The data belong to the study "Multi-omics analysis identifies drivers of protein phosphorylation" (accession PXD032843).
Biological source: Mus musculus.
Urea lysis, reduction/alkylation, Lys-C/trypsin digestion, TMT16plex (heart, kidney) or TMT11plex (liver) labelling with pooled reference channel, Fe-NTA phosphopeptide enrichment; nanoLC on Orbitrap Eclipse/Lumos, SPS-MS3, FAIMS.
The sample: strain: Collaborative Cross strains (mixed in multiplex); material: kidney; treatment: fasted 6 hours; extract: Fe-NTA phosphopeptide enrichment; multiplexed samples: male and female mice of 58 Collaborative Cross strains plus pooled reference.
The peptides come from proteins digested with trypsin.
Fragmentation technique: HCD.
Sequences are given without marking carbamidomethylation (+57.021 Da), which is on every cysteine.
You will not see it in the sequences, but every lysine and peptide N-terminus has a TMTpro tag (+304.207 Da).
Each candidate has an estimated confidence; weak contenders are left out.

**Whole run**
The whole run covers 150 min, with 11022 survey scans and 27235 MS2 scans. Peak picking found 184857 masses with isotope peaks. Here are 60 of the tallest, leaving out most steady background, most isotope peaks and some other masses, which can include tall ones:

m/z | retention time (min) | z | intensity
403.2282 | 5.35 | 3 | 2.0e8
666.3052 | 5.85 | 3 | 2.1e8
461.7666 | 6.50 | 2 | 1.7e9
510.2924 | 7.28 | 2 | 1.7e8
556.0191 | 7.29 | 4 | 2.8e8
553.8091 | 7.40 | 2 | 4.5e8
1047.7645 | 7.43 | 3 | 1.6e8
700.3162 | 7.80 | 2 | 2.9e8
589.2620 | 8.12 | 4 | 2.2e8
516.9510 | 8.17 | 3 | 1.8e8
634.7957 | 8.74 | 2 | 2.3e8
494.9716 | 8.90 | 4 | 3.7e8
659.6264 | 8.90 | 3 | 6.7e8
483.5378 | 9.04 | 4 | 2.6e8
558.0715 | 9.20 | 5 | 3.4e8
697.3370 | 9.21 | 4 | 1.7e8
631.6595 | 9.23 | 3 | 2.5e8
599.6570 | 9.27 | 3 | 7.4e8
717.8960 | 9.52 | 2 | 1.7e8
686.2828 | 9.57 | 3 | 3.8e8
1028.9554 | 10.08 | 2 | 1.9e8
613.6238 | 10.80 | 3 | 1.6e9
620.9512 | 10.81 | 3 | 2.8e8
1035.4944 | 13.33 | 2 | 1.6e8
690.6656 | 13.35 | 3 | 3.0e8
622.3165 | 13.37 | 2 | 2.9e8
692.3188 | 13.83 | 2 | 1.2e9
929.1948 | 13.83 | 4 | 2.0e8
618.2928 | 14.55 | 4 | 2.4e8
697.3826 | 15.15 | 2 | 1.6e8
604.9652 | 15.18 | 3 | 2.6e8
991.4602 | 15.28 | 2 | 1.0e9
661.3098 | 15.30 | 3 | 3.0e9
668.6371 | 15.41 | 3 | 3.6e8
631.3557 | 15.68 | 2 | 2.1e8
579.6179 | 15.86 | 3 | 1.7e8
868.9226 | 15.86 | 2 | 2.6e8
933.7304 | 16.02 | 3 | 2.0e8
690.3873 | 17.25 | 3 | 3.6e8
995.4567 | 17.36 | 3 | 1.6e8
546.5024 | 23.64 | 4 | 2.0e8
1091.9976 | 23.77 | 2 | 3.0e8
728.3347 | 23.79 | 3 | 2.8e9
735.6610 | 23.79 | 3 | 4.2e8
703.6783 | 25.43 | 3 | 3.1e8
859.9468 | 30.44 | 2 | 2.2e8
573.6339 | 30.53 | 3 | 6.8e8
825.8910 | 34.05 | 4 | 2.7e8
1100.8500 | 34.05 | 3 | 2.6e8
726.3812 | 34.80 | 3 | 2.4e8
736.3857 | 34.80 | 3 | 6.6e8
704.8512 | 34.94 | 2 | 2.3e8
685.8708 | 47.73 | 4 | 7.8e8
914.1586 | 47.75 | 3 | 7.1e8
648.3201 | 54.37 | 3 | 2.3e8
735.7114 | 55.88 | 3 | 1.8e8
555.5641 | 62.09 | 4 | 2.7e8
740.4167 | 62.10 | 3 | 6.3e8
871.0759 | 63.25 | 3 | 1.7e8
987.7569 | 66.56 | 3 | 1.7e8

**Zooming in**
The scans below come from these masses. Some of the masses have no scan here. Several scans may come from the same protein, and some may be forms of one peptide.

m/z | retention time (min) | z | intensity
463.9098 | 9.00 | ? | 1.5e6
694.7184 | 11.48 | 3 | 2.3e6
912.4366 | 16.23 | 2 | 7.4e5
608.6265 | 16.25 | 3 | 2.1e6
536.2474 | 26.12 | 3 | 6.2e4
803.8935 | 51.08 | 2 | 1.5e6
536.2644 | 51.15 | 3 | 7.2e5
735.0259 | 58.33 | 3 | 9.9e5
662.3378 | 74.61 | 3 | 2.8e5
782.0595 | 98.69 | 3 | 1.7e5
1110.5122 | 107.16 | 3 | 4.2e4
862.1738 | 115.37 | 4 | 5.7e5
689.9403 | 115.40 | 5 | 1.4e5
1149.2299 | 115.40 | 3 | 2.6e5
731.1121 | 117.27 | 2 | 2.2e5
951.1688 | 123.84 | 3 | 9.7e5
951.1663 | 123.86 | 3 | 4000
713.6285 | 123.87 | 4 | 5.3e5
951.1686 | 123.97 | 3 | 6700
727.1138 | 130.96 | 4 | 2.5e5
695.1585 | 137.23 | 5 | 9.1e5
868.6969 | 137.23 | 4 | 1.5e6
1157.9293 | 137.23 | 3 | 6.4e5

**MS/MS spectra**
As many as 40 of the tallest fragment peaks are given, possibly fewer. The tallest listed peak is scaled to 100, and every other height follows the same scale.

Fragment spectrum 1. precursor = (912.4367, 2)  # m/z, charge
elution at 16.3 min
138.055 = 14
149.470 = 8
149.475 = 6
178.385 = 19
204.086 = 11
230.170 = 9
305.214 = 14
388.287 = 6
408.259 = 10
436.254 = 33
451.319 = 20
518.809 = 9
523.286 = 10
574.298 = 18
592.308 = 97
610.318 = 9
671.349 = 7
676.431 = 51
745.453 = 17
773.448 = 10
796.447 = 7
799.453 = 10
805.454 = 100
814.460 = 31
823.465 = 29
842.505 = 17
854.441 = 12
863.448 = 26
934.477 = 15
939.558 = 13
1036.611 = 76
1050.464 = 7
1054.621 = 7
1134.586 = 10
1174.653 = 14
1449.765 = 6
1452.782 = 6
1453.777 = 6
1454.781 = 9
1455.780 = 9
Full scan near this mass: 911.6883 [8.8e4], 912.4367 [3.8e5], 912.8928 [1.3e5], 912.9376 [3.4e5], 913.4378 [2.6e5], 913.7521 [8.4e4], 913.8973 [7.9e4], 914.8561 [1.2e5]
Peaks accounted for: 451.319 y1 | 676.431 y3 | 1134.586 y7 | 436.254 b1 | 523.286 b2 | 745.453 y4-H3PO4 | 842.505 y5-H3PO4 | 939.558 y6-H3PO4 | 1036.611 y7-H3PO4 | 518.809 y7-H3PO4++ | 592.308 b3-H3PO4 | 1050.464 b7-H3PO4 | 408.259 a1 | 863.448 prec-H3PO4++ | 305.214 intact tag
Putative IDs: {"MSS[+79.9663]PPPS[+79.9663]PQK": "99%"}
Source protein: Fibronectin type-III domain-containing protein 3A (Fndc3a, Q8BX90)

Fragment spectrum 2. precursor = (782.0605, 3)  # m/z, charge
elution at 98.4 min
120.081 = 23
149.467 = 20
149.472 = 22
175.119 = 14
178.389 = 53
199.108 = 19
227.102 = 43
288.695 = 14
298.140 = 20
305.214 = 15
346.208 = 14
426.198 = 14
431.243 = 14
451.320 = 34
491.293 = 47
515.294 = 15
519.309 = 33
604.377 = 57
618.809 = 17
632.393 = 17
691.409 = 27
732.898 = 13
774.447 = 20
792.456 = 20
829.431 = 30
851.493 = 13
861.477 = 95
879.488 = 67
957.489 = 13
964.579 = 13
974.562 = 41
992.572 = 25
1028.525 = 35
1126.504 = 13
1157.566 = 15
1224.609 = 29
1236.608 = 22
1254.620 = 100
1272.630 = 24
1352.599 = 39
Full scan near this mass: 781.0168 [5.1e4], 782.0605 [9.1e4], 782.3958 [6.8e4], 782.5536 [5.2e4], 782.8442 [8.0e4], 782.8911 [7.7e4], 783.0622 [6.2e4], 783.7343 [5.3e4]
Peaks accounted for: 175.119 y1 | 1126.504 y9 | 1352.599 y11 | 491.293 b1 | 604.377 b2 | 691.409 b3 | 792.456 b4 | 879.488 b5 | 992.572 b6 | 515.294 y5-H3PO4 | 829.431 y7-H3PO4 | 957.489 y8-H3PO4 | 1028.525 y9-H3PO4 | 1157.566 y10-H3PO4 | 1254.620 y11-H3PO4 | 774.447 b4-H2O | 861.477 b5-H2O | 974.562 b6-H2O | 851.493 a5 | 964.579 a6 | 199.108 int(PE-CO) | 227.102 int(PE) | 298.140 int(PEA) | 426.198 int(PEAQ) | 305.214 intact tag
Putative IDs: {"WLSTSIPEAQWQS[+79.9663]SLAR": "50%", "WLSTSIPEAQWQSS[+79.9663]LAR": "45%"}
Source protein: Fatty acid synthase (Fasn, P19096)

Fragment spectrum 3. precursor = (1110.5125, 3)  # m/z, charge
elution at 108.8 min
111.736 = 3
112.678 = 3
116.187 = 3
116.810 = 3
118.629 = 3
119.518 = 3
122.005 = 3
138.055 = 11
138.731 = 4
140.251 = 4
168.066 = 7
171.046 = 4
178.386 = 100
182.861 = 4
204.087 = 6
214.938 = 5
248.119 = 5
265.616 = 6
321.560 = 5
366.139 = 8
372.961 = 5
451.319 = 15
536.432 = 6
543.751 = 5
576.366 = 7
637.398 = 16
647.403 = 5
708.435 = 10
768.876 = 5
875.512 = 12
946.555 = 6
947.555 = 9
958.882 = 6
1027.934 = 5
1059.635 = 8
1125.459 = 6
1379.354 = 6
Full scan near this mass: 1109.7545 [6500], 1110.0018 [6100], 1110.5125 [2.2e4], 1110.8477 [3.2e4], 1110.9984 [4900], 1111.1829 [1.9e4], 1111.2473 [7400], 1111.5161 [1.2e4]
Peaks accounted for: 451.319 y1 | 637.398 y2 | 708.435 y3 | 576.366 b3 | 647.403 b4 | 875.512 b6 | 946.555 b7 | 1059.635 b8
Putative IDs: {"SLAALDALNT[+79.9663]DDENDEEEYEAWK": "50%", "SLAALDALNTDDENDEEEY[+79.9663]EAWK": "40%"}
Source protein: Microfibrillar-associated protein 1A (Mfap1a, C0HKD8)

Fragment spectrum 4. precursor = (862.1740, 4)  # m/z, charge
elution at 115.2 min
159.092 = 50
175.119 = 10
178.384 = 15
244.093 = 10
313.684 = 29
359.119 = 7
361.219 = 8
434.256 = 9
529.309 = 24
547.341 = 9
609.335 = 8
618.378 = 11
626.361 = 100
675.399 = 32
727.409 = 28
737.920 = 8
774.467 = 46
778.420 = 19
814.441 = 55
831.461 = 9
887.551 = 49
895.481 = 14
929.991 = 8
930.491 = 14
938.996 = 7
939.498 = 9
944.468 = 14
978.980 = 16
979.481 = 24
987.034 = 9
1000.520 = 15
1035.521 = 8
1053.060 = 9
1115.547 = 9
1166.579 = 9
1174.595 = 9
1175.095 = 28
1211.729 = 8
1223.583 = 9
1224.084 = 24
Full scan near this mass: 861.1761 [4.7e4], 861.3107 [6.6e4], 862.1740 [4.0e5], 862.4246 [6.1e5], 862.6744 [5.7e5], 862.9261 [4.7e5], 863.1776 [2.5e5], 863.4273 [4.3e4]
Peaks accounted for: 175.119 y1 | 361.219 y3 | 529.309 y5 | 626.361 y6 | 313.684 y6++ | 727.409 y7 | 814.441 y8 | 1000.520 y9 | 1115.547 y10 | 434.256 b1 | 547.341 b2 | 618.378 b3 | 675.399 b4 | 774.467 b5 | 887.551 b6 | 1211.729 b9 | 944.468 b14++ | 1223.583 b19++ | 609.335 y6-NH3 | 737.920 b12-H3PO4++ | 895.481 b14-H3PO4++ | 938.996 b15-H3PO4++ | 978.980 b15-H2O++ | 1035.521 b16-H2O++ | 1174.595 b19-H3PO4++ | 244.093 int(NE) | 359.119 int(NED) | 159.092 W immonium | 939.498 b15-H3PO4++ 13C | 979.481 b15-H2O++ 13C | 1224.084 b19++ 13C
Putative IDs: {"ELAGVLPQVHGS[+79.9663]WESLNEDWSTPPASVR": "98%"}
Source protein: Cdc42 effector protein 1 (Cdc42ep1, Q91W92)

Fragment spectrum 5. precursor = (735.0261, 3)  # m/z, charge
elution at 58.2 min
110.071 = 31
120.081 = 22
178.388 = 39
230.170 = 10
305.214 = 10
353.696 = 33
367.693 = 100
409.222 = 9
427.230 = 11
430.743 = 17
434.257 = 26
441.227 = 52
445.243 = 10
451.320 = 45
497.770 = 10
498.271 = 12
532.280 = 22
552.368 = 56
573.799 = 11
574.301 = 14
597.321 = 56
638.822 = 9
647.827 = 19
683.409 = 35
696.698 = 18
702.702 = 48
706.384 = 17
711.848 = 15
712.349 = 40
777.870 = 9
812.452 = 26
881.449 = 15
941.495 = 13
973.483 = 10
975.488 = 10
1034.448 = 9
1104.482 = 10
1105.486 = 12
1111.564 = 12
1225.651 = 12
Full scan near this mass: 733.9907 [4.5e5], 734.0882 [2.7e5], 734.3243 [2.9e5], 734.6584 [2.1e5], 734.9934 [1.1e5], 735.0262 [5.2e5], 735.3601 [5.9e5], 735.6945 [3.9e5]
Peaks accounted for: 451.320 y1 | 552.368 y2 | 683.409 y3 | 812.452 y4 | 941.495 y5 | 434.257 b1 | 597.321 b2 | 367.693 b3++ | 881.449 b4 | 441.227 b4++ | 497.770 b5++ | 1111.564 y7-H3PO4 | 532.280 b6-H3PO4++ | 711.848 b9-H3PO4++ | 706.384 a3 | 110.071 H immonium | 120.081 F immonium | 305.214 intact tag | 498.271 b5++ 13C
Putative IDs: {"EYHFIS[+79.9663]TEEMTK": "90%", "EYHFIST[+79.9663]EEMTK": "5%"}
Source protein: 55 kDa erythrocyte membrane protein (Mpp1, P70290)

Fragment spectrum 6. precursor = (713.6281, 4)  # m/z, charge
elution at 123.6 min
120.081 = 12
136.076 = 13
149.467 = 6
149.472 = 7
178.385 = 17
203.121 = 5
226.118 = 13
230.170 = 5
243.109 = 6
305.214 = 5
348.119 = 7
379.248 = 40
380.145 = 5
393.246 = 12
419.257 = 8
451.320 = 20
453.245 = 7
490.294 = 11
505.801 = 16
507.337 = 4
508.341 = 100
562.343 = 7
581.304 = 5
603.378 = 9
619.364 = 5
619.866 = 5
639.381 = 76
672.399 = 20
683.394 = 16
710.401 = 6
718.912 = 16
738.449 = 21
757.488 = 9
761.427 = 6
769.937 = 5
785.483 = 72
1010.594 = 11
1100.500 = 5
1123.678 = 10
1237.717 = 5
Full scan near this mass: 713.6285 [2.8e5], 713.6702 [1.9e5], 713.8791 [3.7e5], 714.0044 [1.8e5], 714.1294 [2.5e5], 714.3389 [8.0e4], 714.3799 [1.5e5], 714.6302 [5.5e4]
Peaks accounted for: 451.320 y1 | 508.341 y2 | 639.381 y3 | 738.449 y4 | 419.257 b1 | 490.294 b2 | 603.378 b3 | 672.399 b4-H3PO4 | 785.483 b5-H3PO4 | 1010.594 b7-H3PO4 | 1123.678 b8-H3PO4 | 1237.717 b9-H3PO4 | 226.118 int(PQ) | 243.109 int(NQ) | 380.145 int(TYD) | 453.245 int(PQLN) | 581.304 int(PQLNQ) | 136.076 Y immonium | 305.214 intact tag
Putative IDs: {"NAIS[+79.9663]LPQLNQATYDSLVMGK": "99%"}
Source protein: Cdc42 effector protein 1 (Cdc42ep1, Q91W92)

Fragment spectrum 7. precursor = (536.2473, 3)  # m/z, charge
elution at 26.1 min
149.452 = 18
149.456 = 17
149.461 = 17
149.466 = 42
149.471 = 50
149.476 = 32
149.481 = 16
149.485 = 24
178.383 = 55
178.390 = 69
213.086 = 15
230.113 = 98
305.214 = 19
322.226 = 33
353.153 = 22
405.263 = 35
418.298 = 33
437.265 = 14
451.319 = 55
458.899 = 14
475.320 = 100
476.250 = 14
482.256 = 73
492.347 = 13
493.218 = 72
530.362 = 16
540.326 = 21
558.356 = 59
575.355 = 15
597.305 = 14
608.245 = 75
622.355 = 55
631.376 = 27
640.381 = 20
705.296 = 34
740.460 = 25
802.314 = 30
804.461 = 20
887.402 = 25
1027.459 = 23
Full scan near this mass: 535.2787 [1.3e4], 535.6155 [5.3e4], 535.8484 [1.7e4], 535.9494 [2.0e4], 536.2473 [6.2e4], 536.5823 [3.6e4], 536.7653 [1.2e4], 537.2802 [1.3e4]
Peaks accounted for: 493.218 y4 | 608.245 y5 | 705.296 y6 | 353.153 y6++ | 418.298 b1 | 475.320 b2 | 622.355 b3 | 887.402 y8-H3PO4 | 558.356 b3-CH4SO | 804.461 b5-H3PO4 | 305.214 intact tag
Putative IDs: {"LGM[+15.9949]LS[+79.9663]PDGTCR": "99%"}
Source protein: Fatty acid synthase (Fasn, P19096)

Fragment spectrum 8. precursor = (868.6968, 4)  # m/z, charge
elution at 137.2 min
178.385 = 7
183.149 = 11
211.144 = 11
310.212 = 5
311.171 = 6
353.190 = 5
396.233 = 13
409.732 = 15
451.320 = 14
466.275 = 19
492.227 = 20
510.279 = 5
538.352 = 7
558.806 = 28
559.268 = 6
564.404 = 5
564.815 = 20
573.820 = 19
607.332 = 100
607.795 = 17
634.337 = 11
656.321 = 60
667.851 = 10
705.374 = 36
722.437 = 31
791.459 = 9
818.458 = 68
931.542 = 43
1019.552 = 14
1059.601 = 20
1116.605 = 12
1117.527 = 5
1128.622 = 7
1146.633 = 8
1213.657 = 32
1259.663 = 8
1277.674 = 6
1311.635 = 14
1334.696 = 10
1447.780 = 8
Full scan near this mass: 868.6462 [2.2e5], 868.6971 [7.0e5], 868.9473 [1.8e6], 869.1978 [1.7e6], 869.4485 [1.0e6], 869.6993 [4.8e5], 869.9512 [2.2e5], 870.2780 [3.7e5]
Peaks accounted for: 451.320 y1 | 538.352 y2 | 722.437 y4 | 1117.527 y7 | 559.268 y7++ | 607.795 y8++ | 1311.635 y9 | 656.321 y9++ | 634.337 b3 | 705.374 b4 | 818.458 b5 | 931.542 b6 | 1059.601 b7 | 1146.633 b8 | 1277.674 b9 | 1334.696 b10 | 1447.780 b11 | 791.459 y5-H3PO4 | 396.233 y5-H3PO4++ | 1019.552 y7-H3PO4 | 510.279 y7-H3PO4++ | 1116.605 y8-H3PO4 | 558.806 y8-H3PO4++ | 1213.657 y9-H3PO4 | 607.332 y9-H3PO4++ | 1128.622 b8-H2O | 1259.663 b9-H2O | 183.149 int(PI-CO) | 211.144 int(PI) | 310.212 int(PIV)
Putative IDs: {"EAEALLQSMGLTTDSPIVPPPMS[+79.9663]PSSK": "99%"}
Source protein: Cytoplasmic dynein 1 intermediate chain 2 (Dync1i2, O88487)

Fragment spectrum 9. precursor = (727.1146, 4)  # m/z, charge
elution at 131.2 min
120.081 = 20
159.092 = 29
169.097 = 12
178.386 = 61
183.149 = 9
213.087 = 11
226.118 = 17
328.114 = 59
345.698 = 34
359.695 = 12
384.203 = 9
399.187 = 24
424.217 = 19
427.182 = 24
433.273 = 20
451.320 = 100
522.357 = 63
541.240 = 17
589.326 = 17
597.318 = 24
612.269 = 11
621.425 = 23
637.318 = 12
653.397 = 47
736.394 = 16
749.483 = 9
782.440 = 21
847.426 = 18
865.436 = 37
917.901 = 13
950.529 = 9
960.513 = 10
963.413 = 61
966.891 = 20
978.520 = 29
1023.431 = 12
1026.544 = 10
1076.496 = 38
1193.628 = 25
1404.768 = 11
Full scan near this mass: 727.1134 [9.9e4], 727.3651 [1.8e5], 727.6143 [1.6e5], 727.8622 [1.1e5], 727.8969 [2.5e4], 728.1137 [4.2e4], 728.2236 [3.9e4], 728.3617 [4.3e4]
Peaks accounted for: 451.320 y1 | 522.357 y2 | 653.397 y3 | 782.440 y4 | 1193.628 y8 | 597.318 y8++ | 433.273 b1 | 963.413 b5 | 1076.496 b6 | 589.326 b3-H3PO4 | 736.394 b4-H3PO4 | 865.436 b5-H3PO4 | 978.520 b6-H3PO4 | 169.097 int(PA) | 213.087 int(PD) | 226.118 int(PAG) | 328.114 int(PDD) | 427.182 int(PDDV) | 541.240 int(PAGWE) | 637.318 int(PDDVPL) | 120.081 F immonium | 159.092 W immonium
Putative IDs: {"QS[+79.9663]SFEIPDDVPLPAGWEMAK": "50%", "QSS[+79.9663]FEIPDDVPLPAGWEMAK": "45%"}
Source protein: Transcriptional coactivator YAP1 (Yap1, P46938)

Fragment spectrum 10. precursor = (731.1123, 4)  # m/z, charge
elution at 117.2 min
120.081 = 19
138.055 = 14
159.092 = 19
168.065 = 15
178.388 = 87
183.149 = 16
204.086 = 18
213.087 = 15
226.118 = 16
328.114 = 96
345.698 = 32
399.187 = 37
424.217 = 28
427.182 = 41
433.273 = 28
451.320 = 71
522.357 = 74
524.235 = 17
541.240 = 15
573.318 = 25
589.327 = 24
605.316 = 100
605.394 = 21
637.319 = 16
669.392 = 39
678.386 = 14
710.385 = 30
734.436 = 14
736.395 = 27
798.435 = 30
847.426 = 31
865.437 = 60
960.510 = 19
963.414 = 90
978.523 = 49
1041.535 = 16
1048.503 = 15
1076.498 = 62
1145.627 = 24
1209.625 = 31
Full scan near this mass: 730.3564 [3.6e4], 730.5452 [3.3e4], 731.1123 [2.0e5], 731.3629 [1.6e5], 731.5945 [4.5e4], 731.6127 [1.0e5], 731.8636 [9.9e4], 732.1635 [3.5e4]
Peaks accounted for: 451.320 y1 | 522.357 y2 | 669.392 y3 | 798.435 y4 | 1041.535 y6 | 1209.625 y8 | 605.316 y8++ | 710.385 y10++ | 433.273 b1 | 963.414 b5 | 1076.498 b6 | 605.394 y3-CH4SO | 734.436 y4-CH4SO | 1145.627 y8-CH4SO | 573.318 y8-CH4SO++ | 678.386 y10-CH4SO++ | 589.327 b3-H3PO4 | 736.395 b4-H3PO4 | 865.437 b5-H3PO4 | 978.523 b6-H3PO4 | 1048.503 a6 | 213.087 int(PD) | 226.118 int(PAG) | 328.114 int(PDD) | 427.182 int(PDDV) | 524.235 int(PDDVP) | 541.240 int(PAGWE) | 637.319 int(PDDVPL) | 120.081 F immonium | 159.092 W immonium
Putative IDs: {"QS[+79.9663]SFEIPDDVPLPAGWEM[+15.9949]AK": "55%", "QSS[+79.9663]FEIPDDVPLPAGWEM[+15.9949]AK": "45%"}
Source protein: Transcriptional coactivator YAP1 (Yap1, P46938)

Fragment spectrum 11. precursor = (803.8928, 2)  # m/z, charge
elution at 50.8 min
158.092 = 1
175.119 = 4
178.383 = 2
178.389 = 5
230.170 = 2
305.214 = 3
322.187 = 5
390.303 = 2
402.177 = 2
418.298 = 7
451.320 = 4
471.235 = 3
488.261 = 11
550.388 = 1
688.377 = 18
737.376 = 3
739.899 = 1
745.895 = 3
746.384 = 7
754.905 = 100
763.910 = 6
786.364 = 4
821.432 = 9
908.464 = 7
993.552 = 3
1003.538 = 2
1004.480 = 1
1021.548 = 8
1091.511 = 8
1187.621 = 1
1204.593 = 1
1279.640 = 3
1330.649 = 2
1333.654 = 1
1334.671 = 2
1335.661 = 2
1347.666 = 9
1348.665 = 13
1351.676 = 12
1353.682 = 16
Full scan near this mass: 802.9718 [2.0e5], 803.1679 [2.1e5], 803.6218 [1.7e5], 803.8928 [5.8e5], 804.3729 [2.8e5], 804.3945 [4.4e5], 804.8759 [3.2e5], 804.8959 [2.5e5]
Peaks accounted for: 175.119 y1 | 322.187 y2 | 418.298 b1 | 821.432 b5 | 908.464 b6 | 1021.548 b7 | 158.092 y1-NH3 | 488.261 y4-H3PO4 | 1004.480 y9-H3PO4 | 1091.511 y10-H3PO4 | 1003.538 b7-H2O | 1187.621 b9-H3PO4 | 390.303 a1 | 993.552 a7 | 754.905 prec-H3PO4++ | 305.214 intact tag
Putative IDs: {"ISSNDSLPS[+79.9663]FR": "99%"}
Source protein: Rho GTPase-activating protein 18 (Arhgap18, Q8K0Q5)

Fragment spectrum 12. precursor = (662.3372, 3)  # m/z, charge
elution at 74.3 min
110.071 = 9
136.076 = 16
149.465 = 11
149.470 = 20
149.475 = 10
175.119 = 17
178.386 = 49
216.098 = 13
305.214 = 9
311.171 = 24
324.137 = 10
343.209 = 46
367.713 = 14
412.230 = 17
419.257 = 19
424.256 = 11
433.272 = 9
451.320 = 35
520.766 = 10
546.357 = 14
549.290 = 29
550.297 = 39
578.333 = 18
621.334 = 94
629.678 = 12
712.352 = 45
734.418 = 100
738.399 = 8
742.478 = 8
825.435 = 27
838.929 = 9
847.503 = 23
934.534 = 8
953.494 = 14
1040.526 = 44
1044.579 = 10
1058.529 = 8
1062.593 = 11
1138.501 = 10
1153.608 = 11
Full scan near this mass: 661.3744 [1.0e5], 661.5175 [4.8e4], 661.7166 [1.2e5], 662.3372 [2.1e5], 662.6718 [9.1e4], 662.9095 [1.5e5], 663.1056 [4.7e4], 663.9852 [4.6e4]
Peaks accounted for: 175.119 y1 | 343.209 y3 | 324.137 y5++ | 1138.501 y9 | 419.257 b1 | 550.297 b2 | 621.334 b3 | 734.418 b4 | 847.503 b5 | 934.534 b6 | 1062.593 b7 | 738.399 b10++ | 412.230 y4-H3PO4 | 549.290 y5-H3PO4 | 712.352 y6-H3PO4 | 825.435 y7-H3PO4 | 953.494 y8-H3PO4 | 1040.526 y9-H3PO4 | 520.766 y9-H3PO4++ | 1153.608 y10-H3PO4 | 1044.579 b7-H2O | 629.678 prec-H3PO4+++ | 216.098 int(SQ) | 110.071 H immonium | 136.076 Y immonium | 305.214 intact tag
Putative IDs: {"NMALLSQLYHS[+79.9663]PAR": "99%"}
Source protein: ELAV-like protein 1 (Elavl1, P70372)

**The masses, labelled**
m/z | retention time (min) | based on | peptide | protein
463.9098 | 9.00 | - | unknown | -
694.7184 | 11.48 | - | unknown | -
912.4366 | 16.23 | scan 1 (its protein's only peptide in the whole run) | MSS[+79.9663]PPPS[+79.9663]PQK | Fndc3a (rests on one peptide)
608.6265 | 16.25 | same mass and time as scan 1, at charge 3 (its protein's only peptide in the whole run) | MSS[+79.9663]PPPS[+79.9663]PQK | Fndc3a (rests on one peptide)
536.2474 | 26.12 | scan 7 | LGM[+15.9949]LS[+79.9663]PDGTCR | Fasn
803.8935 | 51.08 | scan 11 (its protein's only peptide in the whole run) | ISSNDSLPS[+79.9663]FR | Arhgap18 (rests on one peptide)
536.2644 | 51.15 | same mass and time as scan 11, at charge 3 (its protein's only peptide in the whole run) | ISSNDSLPS[+79.9663]FR | Arhgap18 (rests on one peptide)
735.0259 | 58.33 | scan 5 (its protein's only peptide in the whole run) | EYHFIS[+79.9663]TEEMTK (site uncertain) | Mpp1 (rests on one peptide)
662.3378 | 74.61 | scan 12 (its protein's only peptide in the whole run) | NMALLSQLYHS[+79.9663]PAR | Elavl1 (rests on one peptide)
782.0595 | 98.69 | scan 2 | WLSTSIPEAQWQS[+79.9663]SLAR (site uncertain) | Fasn
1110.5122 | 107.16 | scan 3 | SLAALDALNT[+79.9663]DDENDEEEYEAWK (site uncertain) | Mfap1a
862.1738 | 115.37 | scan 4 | ELAGVLPQVHGS[+79.9663]WESLNEDWSTPPASVR | Cdc42ep1
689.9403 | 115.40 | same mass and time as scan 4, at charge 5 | ELAGVLPQVHGS[+79.9663]WESLNEDWSTPPASVR | Cdc42ep1
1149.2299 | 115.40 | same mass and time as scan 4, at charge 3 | ELAGVLPQVHGS[+79.9663]WESLNEDWSTPPASVR | Cdc42ep1
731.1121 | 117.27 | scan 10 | QS[+79.9663]SFEIPDDVPLPAGWEM[+15.9949]AK (site uncertain) | Yap1
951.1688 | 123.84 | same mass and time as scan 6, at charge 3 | NAIS[+79.9663]LPQLNQATYDSLVMGK | Cdc42ep1
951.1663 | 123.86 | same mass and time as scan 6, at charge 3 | NAIS[+79.9663]LPQLNQATYDSLVMGK | Cdc42ep1
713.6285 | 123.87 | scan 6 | NAIS[+79.9663]LPQLNQATYDSLVMGK | Cdc42ep1
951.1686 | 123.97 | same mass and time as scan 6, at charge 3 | NAIS[+79.9663]LPQLNQATYDSLVMGK | Cdc42ep1
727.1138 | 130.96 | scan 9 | QS[+79.9663]SFEIPDDVPLPAGWEMAK (site uncertain) | Yap1
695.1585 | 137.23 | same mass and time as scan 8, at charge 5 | EAEALLQSMGLTTDSPIVPPPMS[+79.9663]PSSK | Dync1i2
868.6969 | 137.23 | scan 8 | EAEALLQSMGLTTDSPIVPPPMS[+79.9663]PSSK | Dync1i2
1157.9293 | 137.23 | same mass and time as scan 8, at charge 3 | EAEALLQSMGLTTDSPIVPPPMS[+79.9663]PSSK | Dync1i2

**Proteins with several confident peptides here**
- Scans 2 and 7: 2 peptides of Fatty acid synthase (Fasn, P19096). These scans cover residues 203-213 and 712-728 of its 2504 residues.
- Scans 4 and 6: 2 peptides of Cdc42 effector protein 1 (Cdc42ep1, Q91W92). These scans cover residues 118-137 and 357-384 of its 409 residues.